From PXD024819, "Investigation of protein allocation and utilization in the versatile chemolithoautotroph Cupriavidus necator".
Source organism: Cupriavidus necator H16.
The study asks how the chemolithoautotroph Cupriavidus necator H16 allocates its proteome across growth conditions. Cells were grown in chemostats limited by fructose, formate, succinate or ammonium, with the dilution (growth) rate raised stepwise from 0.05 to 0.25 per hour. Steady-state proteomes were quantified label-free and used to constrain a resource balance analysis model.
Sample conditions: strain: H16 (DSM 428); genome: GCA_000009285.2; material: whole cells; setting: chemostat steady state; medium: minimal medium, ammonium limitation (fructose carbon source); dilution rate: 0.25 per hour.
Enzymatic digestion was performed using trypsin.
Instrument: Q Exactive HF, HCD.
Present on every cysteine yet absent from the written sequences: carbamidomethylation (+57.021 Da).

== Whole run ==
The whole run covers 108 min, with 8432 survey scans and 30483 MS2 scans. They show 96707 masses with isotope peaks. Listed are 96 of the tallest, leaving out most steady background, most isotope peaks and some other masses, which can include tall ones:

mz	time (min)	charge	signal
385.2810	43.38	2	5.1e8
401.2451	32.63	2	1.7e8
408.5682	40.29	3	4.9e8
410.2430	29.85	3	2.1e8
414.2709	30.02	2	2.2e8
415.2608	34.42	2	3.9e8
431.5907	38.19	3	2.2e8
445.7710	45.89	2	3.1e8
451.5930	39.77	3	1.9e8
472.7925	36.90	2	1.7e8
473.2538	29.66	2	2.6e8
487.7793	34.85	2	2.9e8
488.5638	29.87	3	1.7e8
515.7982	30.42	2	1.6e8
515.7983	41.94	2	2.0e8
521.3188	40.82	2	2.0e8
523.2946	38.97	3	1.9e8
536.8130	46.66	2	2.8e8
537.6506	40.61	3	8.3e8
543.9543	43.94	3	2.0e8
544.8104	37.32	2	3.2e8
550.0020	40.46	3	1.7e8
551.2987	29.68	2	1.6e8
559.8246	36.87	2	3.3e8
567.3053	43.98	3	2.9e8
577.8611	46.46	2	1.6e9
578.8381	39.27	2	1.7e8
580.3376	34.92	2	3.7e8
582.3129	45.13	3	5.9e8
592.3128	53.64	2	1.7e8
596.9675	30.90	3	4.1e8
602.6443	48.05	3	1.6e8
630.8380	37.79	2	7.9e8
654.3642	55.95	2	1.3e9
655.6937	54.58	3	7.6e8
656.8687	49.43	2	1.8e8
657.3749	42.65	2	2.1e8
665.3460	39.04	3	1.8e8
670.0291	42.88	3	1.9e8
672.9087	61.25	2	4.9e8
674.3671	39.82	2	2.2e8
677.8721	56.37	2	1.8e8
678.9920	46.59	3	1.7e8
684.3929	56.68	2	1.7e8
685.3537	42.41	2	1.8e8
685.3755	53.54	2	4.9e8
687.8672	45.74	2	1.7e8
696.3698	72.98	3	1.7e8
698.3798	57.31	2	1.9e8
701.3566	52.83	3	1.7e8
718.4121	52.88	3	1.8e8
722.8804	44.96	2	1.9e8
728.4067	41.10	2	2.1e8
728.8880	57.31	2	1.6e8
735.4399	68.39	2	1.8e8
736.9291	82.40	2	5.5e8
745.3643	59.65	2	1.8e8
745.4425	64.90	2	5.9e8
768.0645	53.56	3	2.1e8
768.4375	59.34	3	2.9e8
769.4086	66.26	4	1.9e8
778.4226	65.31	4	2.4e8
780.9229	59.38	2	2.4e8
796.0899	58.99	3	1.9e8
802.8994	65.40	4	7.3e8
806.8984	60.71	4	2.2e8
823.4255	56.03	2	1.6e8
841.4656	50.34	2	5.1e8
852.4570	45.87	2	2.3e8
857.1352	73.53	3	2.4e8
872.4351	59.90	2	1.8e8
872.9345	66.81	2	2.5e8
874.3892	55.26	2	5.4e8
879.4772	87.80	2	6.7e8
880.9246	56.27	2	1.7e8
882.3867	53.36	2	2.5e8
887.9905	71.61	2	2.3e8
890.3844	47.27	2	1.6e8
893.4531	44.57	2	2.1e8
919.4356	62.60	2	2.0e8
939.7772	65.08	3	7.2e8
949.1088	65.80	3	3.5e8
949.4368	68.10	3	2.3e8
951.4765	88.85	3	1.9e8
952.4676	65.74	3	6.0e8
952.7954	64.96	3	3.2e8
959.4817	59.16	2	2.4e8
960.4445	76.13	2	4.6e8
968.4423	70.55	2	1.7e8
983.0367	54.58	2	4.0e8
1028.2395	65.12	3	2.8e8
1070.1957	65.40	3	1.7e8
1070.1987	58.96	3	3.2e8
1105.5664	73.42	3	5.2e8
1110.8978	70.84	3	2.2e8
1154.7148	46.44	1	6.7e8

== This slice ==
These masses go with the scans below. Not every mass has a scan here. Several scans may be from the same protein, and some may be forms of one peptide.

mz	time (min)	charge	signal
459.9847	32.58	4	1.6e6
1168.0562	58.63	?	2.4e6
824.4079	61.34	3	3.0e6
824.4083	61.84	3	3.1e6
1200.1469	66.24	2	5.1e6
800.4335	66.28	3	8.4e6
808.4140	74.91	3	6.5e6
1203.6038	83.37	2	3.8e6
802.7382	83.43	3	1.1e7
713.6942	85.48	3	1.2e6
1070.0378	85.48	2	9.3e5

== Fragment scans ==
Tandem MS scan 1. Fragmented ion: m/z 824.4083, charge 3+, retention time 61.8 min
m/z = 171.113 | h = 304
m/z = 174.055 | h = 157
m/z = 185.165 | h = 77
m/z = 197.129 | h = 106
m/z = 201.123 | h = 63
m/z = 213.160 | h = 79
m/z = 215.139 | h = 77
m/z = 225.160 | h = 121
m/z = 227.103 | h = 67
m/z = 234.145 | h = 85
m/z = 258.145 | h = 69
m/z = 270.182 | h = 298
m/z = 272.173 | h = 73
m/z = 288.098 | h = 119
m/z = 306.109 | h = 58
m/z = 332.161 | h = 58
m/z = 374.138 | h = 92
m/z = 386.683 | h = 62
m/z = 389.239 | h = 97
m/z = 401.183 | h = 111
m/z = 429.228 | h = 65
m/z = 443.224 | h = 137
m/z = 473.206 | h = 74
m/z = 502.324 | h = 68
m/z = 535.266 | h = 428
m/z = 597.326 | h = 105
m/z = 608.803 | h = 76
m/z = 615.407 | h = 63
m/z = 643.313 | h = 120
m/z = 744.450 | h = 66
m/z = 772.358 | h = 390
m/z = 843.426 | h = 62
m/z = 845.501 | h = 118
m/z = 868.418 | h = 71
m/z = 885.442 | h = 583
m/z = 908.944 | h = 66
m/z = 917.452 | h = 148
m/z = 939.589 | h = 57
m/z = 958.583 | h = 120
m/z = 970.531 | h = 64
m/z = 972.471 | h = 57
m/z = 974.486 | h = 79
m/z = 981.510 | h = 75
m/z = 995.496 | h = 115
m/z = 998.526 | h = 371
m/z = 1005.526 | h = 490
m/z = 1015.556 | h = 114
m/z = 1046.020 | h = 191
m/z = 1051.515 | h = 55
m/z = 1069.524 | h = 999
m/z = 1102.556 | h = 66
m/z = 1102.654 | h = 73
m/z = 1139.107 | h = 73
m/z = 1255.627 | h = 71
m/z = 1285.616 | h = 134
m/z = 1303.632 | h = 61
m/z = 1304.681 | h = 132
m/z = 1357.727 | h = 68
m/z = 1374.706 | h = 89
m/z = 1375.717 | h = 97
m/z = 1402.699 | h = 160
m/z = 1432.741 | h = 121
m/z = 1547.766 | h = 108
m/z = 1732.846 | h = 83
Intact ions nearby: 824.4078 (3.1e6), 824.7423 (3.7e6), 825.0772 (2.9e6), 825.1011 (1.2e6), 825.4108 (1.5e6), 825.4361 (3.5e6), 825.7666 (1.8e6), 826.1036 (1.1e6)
Matches: {"QRGDLSDLIW(diox)SVPEM(ox)VSYLSK": 0.90}
Protein: FAA hydrolase family protein (H16_A0361, Q0KEQ9)
Annotation: 234.145 is y2, 597.326 is y5, 843.426 is y7, 972.471 is y8, 1069.524 is y9, 535.266 is y9 2+, 1255.627 is y11, 772.358 is b7, 386.683 is b7 2+, 885.442 is b8, 443.224 is b8 2+, 998.526 is b9, 608.803 is b10 2+, 1303.632 is b11, 1402.699 is b12, 1005.526 is y9-CH4SO, 1051.515 is y9-H2O, 868.418 is b8-NH3, 981.510 is b9-NH3, 1285.616 is b11-H2O, 643.313 is b11-H2O 2+, 970.531 is a9, 1374.706 is a12, 197.129 is internal VP, 201.123 is internal LS, 227.103 is internal PE, 288.098 is internal W(diox)S-H2O, 306.109 is internal W(diox)S, 332.161 is internal IW(diox), 374.138 is internal PEM(ox), 473.206 is internal VPEM(ox), 1375.717 is a12 isotope

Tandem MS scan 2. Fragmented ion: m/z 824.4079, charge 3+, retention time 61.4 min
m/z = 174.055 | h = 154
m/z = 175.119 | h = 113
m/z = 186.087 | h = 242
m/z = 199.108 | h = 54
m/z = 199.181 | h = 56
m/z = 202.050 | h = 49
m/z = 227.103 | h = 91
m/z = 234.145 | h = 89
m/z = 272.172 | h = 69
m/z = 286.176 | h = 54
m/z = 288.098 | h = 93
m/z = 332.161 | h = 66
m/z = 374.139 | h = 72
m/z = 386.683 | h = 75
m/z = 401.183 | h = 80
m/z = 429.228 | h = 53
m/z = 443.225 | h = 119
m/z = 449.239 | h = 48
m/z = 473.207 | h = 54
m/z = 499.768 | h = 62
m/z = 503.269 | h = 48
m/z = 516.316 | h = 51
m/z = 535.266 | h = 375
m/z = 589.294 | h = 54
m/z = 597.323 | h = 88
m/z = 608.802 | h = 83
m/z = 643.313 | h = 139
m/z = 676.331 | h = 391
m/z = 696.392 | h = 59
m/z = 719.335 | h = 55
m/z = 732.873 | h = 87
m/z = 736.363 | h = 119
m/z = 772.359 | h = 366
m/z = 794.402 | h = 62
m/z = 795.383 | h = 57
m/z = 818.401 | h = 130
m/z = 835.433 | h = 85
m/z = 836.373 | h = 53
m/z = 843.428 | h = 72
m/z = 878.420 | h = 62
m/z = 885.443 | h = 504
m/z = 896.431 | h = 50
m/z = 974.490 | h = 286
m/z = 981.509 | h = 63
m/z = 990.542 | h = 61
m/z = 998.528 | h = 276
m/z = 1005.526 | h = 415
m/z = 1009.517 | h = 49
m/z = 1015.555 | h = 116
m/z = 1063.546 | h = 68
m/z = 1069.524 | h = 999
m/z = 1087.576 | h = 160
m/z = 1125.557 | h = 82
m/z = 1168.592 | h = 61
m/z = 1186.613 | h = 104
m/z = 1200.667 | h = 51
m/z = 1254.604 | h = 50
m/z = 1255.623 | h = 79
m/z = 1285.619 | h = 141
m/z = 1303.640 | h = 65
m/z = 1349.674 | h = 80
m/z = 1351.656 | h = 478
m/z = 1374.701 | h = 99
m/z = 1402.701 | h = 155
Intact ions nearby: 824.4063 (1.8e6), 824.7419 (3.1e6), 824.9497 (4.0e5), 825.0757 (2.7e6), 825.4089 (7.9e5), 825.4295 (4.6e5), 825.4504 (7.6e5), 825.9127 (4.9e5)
Same precursor as scan 1 and at about the same time. Shared peaks include scan 1's b11, b12, y2, y5, y7, y9, y9 2+ and y11.
Matches: {"QRGDLSDLIW(diox)SVPEM(ox)VSYLSK": 0.90}
Protein: FAA hydrolase family protein (H16_A0361, Q0KEQ9)
Annotation: 234.145 is y2, 597.323 is y5, 696.392 is y6, 843.428 is y7, 1069.524 is y9, 535.266 is y9 2+, 1168.592 is y10, 1255.623 is y11, 772.359 is b7, 386.683 is b7 2+, 885.443 is b8, 443.225 is b8 2+, 998.528 is b9, 499.768 is b9 2+, 608.802 is b10 2+, 1303.640 is b11, 1402.701 is b12, 1005.526 is y9-CH4SO, 503.269 is y9-CH4SO 2+, 981.509 is b9-NH3, 1285.619 is b11-H2O, 643.313 is b11-H2O 2+, 1374.701 is a12, 818.401 is prec-H2O 3+, 199.108 is internal PE-CO, 227.103 is internal PE, 332.161 is internal IW(diox), 374.139 is internal PEM(ox), 473.207 is internal VPEM(ox)

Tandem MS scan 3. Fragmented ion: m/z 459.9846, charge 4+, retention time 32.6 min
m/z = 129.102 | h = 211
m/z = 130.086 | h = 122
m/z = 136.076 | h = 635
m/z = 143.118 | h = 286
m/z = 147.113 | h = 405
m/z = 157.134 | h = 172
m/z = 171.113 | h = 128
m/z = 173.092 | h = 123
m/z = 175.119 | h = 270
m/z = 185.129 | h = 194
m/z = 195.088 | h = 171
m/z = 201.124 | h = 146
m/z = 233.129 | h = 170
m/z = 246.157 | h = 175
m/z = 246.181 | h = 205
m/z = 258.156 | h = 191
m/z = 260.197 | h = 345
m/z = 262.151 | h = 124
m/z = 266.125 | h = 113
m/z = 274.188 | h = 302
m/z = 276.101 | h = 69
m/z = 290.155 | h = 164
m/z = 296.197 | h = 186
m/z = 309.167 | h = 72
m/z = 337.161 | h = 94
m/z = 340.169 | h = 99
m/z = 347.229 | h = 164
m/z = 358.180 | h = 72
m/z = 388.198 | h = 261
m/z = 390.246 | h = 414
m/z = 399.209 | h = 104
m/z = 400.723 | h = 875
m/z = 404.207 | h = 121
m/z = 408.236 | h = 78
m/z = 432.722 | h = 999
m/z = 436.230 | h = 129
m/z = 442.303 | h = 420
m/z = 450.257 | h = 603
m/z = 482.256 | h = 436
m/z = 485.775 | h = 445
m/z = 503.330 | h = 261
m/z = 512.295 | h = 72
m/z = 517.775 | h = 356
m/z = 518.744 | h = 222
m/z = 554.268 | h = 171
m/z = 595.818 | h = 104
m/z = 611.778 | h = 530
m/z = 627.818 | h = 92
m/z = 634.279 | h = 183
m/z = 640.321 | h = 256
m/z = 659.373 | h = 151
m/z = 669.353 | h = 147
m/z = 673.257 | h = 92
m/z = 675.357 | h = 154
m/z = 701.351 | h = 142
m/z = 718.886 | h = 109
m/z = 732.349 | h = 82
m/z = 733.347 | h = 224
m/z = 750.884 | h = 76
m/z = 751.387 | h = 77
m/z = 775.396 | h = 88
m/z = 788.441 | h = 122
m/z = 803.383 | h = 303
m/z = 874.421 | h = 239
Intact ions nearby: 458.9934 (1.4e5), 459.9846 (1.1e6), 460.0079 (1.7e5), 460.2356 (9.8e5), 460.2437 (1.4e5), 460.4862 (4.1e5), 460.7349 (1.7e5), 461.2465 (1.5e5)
Matches: {"AAGHVFGYAVGLDM(ox)TRR": 0.99}
Protein: FAA hydrolase family protein (H16_A0361, Q0KEQ9)
Annotation: 175.119 is y1, 290.155 is y4 2+, 404.207 is y6 2+, 432.722 is y7 2+, 482.256 is y8 2+, 517.775 is y9 2+, 627.818 is y11 2+, 701.351 is y12 2+, 750.884 is y13 2+, 337.161 is b4, 436.230 is b5, 640.321 is b7, 803.383 is b8, 874.421 is b9, 258.156 is y4-CH4SO 2+, 400.723 is y7-CH4SO 2+, 450.257 is y8-CH4SO 2+, 485.775 is y9-CH4SO 2+, 595.818 is y11-CH4SO 2+, 669.353 is y12-CH4SO 2+, 718.886 is y13-CH4SO 2+, 309.167 is a4, 408.236 is a5, 266.125 is internal AGH, 136.076 is Imm-Y, 751.387 is y13 2+ isotope

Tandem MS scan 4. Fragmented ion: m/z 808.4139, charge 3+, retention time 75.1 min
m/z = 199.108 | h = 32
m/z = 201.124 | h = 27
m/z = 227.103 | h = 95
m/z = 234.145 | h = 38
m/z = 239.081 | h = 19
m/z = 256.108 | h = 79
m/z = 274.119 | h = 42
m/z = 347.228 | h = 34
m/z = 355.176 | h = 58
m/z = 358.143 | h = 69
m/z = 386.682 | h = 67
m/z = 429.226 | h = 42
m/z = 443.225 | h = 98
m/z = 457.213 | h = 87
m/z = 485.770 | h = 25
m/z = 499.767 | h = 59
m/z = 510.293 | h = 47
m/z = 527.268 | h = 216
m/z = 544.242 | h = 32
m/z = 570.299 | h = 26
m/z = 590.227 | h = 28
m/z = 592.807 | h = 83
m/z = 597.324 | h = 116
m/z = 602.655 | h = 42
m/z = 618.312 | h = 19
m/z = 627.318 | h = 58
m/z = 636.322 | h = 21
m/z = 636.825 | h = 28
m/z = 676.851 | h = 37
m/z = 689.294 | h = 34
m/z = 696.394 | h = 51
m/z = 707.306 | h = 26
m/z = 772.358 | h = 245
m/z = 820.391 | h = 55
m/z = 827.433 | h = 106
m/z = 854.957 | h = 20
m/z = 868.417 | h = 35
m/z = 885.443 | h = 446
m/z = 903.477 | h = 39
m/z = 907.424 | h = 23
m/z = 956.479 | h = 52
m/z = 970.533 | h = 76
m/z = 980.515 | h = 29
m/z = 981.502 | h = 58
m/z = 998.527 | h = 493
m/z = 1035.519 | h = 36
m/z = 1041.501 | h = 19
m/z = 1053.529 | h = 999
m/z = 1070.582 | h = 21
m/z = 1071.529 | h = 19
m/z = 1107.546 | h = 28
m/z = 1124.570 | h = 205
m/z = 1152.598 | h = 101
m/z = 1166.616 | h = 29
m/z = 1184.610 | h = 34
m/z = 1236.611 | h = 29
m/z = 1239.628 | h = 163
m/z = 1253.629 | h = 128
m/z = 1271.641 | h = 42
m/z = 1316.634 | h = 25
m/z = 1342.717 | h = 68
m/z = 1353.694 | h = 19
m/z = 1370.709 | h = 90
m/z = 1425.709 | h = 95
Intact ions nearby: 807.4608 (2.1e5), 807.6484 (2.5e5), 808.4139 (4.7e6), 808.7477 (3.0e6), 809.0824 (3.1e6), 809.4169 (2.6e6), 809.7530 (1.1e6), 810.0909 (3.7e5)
Relative to scan 2, the neutral mass is about 47.98 Da lighter. Recurring here: scan 2's b7 2+, b8, b8 2+, b9, b9 2+, y2, y5 and y6.
Matches: {"QRGDLSDLIWSVPEMVSYLSK": 0.99}
Protein: FAA hydrolase family protein (H16_A0361, Q0KEQ9)
Annotation: 234.145 is y2, 347.228 is y3, 510.293 is y4, 597.324 is y5, 696.394 is y6, 827.433 is y7, 956.479 is y8, 1053.529 is y9, 527.268 is y9 2+, 1152.598 is y10, 1239.628 is y11, 1425.709 is y12, 457.213 is b4, 570.299 is b5, 772.358 is b7, 386.682 is b7 2+, 885.443 is b8, 443.225 is b8 2+, 998.527 is b9, 499.767 is b9 2+, 1184.610 is b10, 592.807 is b10 2+, 1271.641 is b11, 636.322 is b11 2+, 1370.709 is b12, 1035.519 is y9-H2O, 868.417 is b8-NH3, 980.515 is b9-H2O, 981.502 is b9-NH3, 1253.629 is b11-H2O, 627.318 is b11-H2O 2+, 676.851 is b12-H2O 2+, 970.533 is a9, 1342.717 is a12, 199.108 is internal PE-CO, 201.124 is internal LS, 227.103 is internal PE, 256.108 is internal WS-H2O, 274.119 is internal WS, 358.143 is internal PEM, 544.242 is internal PEMVS, 707.306 is internal PEMVSY, 636.825 is b11 2+ isotope

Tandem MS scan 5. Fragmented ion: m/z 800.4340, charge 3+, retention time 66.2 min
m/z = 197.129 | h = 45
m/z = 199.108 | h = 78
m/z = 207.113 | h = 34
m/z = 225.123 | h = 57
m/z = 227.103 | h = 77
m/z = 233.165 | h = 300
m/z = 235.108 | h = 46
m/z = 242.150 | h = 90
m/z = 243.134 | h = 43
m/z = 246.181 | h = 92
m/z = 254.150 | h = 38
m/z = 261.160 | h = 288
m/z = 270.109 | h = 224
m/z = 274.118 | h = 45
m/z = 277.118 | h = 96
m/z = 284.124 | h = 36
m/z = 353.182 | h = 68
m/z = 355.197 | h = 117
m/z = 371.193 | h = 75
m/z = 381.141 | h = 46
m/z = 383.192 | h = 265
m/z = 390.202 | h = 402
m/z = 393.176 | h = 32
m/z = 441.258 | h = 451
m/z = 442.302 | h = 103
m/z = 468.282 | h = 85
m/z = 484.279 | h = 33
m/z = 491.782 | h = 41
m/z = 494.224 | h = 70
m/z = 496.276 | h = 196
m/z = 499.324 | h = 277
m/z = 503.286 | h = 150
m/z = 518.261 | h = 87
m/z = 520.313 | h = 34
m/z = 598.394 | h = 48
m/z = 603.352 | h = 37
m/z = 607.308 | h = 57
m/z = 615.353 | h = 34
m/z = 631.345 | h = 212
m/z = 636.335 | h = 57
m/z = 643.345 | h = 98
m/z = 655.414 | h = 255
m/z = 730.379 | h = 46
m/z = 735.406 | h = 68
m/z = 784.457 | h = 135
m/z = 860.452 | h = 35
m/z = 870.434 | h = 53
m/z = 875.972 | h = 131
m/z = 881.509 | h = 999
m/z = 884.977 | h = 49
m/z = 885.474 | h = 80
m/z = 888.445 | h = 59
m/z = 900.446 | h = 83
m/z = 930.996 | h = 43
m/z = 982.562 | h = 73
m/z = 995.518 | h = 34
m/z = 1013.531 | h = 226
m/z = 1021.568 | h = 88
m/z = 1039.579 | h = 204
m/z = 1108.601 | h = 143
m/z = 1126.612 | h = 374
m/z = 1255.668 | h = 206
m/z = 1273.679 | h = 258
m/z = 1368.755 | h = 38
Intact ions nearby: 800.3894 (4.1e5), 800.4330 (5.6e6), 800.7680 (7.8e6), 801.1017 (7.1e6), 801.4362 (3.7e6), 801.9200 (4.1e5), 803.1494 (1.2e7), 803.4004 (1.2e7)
Matches: {"LFELQPGDLIFSGTPEGVGPVVK": 0.99}
Protein: FAA hydrolase family protein (H16_A0361, Q0KEQ9)
Annotation: 246.181 is y2, 442.302 is y4, 499.324 is y5, 598.394 is y6, 655.414 is y7, 784.457 is y8, 881.509 is y9, 441.258 is y9 2+, 982.562 is y10, 491.782 is y10 2+, 1039.579 is y11, 884.977 is y18 2+, 261.160 is b2, 390.202 is b3, 503.286 is b4, 631.345 is b5, 900.446 is b8, 1013.531 is b9, 1126.612 is b10, 1273.679 is b11, 1021.568 is y11-H2O, 1368.755 is y14-H2O, 875.972 is y18-H2O 2+, 995.518 is b9-H2O, 1108.601 is b10-H2O, 1255.668 is b11-H2O, 233.165 is a2, 603.352 is a5, 197.129 is internal PV, 199.108 is internal TP, 207.113 is internal FS-CO, 225.123 is internal EL-H2O, 227.103 is internal PE, 235.108 is internal FS, 242.150 is internal LQ, 243.134 is internal EL, 254.150 is internal VGP, 270.109 is internal PGD, 277.118 is internal FE, 284.124 is internal PEG, 353.182 is internal ELQ-H2O, 371.193 is internal ELQ, 383.192 is internal PGDL, 393.176 is internal FSGT, 496.276 is internal PGDLI, 518.261 is internal FELQ, 643.345 is internal PGDLIF, 885.474 is y18 2+ isotope

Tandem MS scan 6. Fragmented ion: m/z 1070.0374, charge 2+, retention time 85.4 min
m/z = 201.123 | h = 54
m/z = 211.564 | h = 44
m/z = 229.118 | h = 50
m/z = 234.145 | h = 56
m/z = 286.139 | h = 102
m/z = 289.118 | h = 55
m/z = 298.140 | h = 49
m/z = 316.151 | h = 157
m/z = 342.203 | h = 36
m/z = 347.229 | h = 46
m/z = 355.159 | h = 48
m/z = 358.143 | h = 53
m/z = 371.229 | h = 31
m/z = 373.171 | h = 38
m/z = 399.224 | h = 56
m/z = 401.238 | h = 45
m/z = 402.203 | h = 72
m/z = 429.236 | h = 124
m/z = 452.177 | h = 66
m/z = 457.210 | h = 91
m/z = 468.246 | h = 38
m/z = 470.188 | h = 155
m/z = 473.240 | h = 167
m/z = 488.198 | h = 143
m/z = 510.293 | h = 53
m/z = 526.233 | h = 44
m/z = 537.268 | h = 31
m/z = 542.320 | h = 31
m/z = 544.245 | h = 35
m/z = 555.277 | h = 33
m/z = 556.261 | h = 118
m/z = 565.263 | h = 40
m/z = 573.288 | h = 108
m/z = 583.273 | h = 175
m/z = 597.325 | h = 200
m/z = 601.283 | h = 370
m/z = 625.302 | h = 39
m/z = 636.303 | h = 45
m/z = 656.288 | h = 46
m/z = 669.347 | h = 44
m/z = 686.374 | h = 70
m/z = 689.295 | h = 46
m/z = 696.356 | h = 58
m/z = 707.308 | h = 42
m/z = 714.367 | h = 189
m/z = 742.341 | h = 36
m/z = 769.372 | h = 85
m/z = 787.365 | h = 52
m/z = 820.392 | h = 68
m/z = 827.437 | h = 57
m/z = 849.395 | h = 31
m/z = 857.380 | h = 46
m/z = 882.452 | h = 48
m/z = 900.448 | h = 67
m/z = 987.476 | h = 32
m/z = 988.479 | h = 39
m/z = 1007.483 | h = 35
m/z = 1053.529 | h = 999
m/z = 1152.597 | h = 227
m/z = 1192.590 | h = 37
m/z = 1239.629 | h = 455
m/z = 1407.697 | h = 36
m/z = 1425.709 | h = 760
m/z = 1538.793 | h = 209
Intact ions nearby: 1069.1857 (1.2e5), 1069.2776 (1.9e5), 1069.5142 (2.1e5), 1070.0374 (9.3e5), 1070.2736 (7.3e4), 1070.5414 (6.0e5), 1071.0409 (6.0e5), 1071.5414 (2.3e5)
Compared with scan 4, this peptide measures about 284.16 Da lighter. Shared peaks include that scan's y3, y4, y5, y7, y9, y10, y11 and y12. Moved by the same mass: that scan's b5 to 286.139 (b3 here), b7 to 488.198 (b5 here), b8 to 601.283 (b6 here), b9 to 714.367 (b7 here), b10 to 900.448 (b8 here).
Matches: {"GDLSDLIWSVPEMVSYLSK": 0.99}
Protein: FAA hydrolase family protein (H16_A0361, Q0KEQ9)
Annotation: 234.145 is y2, 347.229 is y3, 510.293 is y4, 597.325 is y5, 827.437 is y7, 1053.529 is y9, 1152.597 is y10, 1239.629 is y11, 1425.709 is y12, 1538.793 is y13, 286.139 is b3, 373.171 is b4, 488.198 is b5, 601.283 is b6, 714.367 is b7, 900.448 is b8, 987.476 is b9, 1407.697 is y12-H2O, 355.159 is b4-H2O, 470.188 is b5-H2O, 583.273 is b6-H2O, 696.356 is b7-H2O, 573.288 is a6, 686.374 is a7, 201.123 is internal LS, 229.118 is internal DL, 298.140 is internal DLS-H2O, 316.151 is internal DLS, 342.203 is internal DLI, 358.143 is internal PEM, 429.236 is internal LSDL, 457.210 is internal VPEM, 544.245 is internal PEMVS, 707.308 is internal PEMVSY, 988.479 is b9 isotope

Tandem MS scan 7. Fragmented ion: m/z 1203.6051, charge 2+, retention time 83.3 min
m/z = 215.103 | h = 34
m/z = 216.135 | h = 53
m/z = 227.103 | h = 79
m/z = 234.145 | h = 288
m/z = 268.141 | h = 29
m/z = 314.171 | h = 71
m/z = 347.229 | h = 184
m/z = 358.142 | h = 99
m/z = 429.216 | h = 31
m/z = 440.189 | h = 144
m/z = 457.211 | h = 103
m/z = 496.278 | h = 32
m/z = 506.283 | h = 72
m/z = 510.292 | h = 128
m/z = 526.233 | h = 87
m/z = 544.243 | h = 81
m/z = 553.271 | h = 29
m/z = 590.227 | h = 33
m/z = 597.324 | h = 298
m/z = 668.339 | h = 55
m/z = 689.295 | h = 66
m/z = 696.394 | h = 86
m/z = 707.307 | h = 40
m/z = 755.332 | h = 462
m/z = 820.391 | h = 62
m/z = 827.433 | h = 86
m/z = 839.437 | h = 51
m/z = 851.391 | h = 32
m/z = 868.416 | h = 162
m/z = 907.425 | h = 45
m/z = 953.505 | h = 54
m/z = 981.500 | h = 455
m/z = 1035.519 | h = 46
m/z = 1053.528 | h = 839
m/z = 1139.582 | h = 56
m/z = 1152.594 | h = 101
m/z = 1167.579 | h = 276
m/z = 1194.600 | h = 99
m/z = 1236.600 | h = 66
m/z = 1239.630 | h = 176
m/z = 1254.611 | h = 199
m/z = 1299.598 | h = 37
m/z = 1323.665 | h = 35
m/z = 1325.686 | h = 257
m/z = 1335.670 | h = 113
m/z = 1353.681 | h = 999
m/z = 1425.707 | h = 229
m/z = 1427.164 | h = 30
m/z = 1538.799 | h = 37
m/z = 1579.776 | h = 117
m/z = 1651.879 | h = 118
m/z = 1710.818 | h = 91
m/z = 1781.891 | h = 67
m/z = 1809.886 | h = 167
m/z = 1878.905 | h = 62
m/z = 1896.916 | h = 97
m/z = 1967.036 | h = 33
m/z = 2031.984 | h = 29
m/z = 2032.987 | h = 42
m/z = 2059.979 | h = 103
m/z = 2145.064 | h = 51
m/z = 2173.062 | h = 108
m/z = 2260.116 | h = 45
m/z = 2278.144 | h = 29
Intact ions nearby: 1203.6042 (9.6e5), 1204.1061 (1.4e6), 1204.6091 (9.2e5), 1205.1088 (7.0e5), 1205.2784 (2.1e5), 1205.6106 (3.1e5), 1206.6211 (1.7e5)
Compared with scan 4, the neutral mass is about 17.02 Da lighter. Shared peaks include that scan's y4, y5, y6, y7, y9, y10, y11 and y12. Shifted by that mass: that scan's b4 to 440.189, b5 to 553.271, b7 to 755.332, b8 to 868.416, b9 to 981.500.
Matches: {"(pyro)-QRGDLSDLIWSVPEMVSYLSK": 0.99}
Protein: FAA hydrolase family protein (H16_A0361, Q0KEQ9)
Annotation: 234.145 is y2, 347.229 is y3, 510.292 is y4, 597.324 is y5, 696.394 is y6, 827.433 is y7, 1053.528 is y9, 1152.594 is y10, 1239.630 is y11, 1425.707 is y12, 1538.799 is y13, 1651.879 is y14, 1967.036 is y17, 268.141 is b2, 440.189 is b4, 553.271 is b5, 755.332 is b7, 868.416 is b8, 981.500 is b9, 1167.579 is b10, 1254.611 is b11, 1353.681 is b12, 1579.776 is b14, 1710.818 is b15, 1809.886 is b16, 1896.916 is b17, 2059.979 is b18, 2173.062 is b19, 216.135 is y2-H2O, 1035.519 is y9-H2O, 2278.144 is y20-NH3, 1139.582 is y20-NH3 2+, 851.391 is b8-NH3, 1236.600 is b11-H2O, 1335.670 is b12-H2O, 668.339 is b12-H2O 2+, 1878.905 is b17-H2O, 953.505 is a9, 1325.686 is a12, 1781.891 is a16, 2031.984 is a18, 2145.064 is a19, 1194.600 is prec-H2O 2+, 227.103 is internal PE, 358.142 is internal PEM, 457.211 is internal VPEM, 544.243 is internal PEMVS, 707.307 is internal PEMVSY, 2032.987 is a18 isotope

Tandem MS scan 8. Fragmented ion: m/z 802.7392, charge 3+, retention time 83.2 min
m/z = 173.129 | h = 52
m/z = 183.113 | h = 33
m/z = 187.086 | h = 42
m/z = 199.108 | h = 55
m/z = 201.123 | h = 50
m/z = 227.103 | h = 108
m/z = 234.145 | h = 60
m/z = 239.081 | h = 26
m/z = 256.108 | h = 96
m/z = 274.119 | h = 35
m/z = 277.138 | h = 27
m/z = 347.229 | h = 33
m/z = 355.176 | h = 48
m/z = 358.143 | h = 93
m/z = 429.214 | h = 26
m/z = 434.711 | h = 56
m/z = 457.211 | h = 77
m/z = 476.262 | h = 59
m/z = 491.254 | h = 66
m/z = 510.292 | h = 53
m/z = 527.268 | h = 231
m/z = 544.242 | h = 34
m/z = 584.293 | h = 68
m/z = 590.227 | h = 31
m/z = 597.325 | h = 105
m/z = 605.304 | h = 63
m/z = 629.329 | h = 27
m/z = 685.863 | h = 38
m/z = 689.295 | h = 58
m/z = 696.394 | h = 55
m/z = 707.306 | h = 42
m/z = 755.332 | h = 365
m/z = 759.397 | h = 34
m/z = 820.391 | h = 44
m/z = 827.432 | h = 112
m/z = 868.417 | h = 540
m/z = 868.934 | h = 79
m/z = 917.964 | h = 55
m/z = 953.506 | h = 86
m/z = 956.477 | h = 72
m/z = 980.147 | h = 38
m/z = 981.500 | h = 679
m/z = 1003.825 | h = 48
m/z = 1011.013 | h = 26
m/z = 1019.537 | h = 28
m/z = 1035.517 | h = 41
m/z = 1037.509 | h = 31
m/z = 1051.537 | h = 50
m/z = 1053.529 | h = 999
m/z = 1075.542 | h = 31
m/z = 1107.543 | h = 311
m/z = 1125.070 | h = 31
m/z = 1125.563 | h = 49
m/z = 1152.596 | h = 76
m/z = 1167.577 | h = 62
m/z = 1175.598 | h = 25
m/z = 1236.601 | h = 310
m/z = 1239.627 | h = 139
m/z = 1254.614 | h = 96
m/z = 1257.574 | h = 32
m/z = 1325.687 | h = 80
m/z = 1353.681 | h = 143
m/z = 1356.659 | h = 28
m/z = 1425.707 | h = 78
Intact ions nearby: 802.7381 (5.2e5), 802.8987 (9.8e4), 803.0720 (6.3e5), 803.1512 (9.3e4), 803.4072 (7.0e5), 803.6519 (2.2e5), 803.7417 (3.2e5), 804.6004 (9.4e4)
Same neutral mass as scan 7, at another charge and at about the same time. Recurring here: that scan's y4, y5, y6, y7, y9, y10, y11 and y12.
Matches: {"(pyro)-QRGDLSDLIWSVPEMVSYLSK": 0.99}
Protein: FAA hydrolase family protein (H16_A0361, Q0KEQ9)
Annotation: 234.145 is y2, 347.229 is y3, 510.292 is y4, 597.325 is y5, 696.394 is y6, 827.432 is y7, 956.477 is y8, 1053.529 is y9, 527.268 is y9 2+, 1152.596 is y10, 1239.627 is y11, 1425.707 is y12, 277.138 is b5 2+, 755.332 is b7, 868.417 is b8, 434.711 is b8 2+, 981.500 is b9, 491.254 is b9 2+, 1167.577 is b10, 584.293 is b10 2+, 1254.614 is b11, 1353.681 is b12, 1035.517 is y9-H2O, 1236.601 is b11-H2O, 953.506 is a9, 1325.687 is a12, 173.129 is internal LS-CO, 183.113 is internal LS-H2O, 199.108 is internal PE-CO, 201.123 is internal LS, 227.103 is internal PE, 256.108 is internal WS-H2O, 274.119 is internal WS, 358.143 is internal PEM, 457.211 is internal VPEM, 544.242 is internal PEMVS, 707.306 is internal PEMVSY

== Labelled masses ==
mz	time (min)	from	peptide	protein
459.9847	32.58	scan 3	AAGHVFGYAVGLDM(ox)TRR	FAA hydrolase family protein (Q0KEQ9)
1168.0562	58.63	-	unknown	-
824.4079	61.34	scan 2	QRGDLSDLIW(diox)SVPEM(ox)VSYLSK	FAA hydrolase family protein (Q0KEQ9)
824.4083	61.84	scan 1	QRGDLSDLIW(diox)SVPEM(ox)VSYLSK	FAA hydrolase family protein (Q0KEQ9)
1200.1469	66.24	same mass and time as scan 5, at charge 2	LFELQPGDLIFSGTPEGVGPVVK	FAA hydrolase family protein (Q0KEQ9)
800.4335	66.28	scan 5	LFELQPGDLIFSGTPEGVGPVVK	FAA hydrolase family protein (Q0KEQ9)
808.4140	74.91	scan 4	QRGDLSDLIWSVPEMVSYLSK	FAA hydrolase family protein (Q0KEQ9)
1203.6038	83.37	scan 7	(pyro)-QRGDLSDLIWSVPEMVSYLSK	FAA hydrolase family protein (Q0KEQ9)
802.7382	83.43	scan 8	(pyro)-QRGDLSDLIWSVPEMVSYLSK	FAA hydrolase family protein (Q0KEQ9)
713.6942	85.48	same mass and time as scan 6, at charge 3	GDLSDLIWSVPEMVSYLSK	FAA hydrolase family protein (Q0KEQ9)
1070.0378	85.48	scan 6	GDLSDLIWSVPEMVSYLSK	FAA hydrolase family protein (Q0KEQ9)

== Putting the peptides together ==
- Scans 1, 2, 3, 4, 5, 6, 7 and 8: 4 peptides of FAA hydrolase family protein (H16_A0361, Q0KEQ9). These scans cover residues 103-119 and 171-214 of its 233 residues.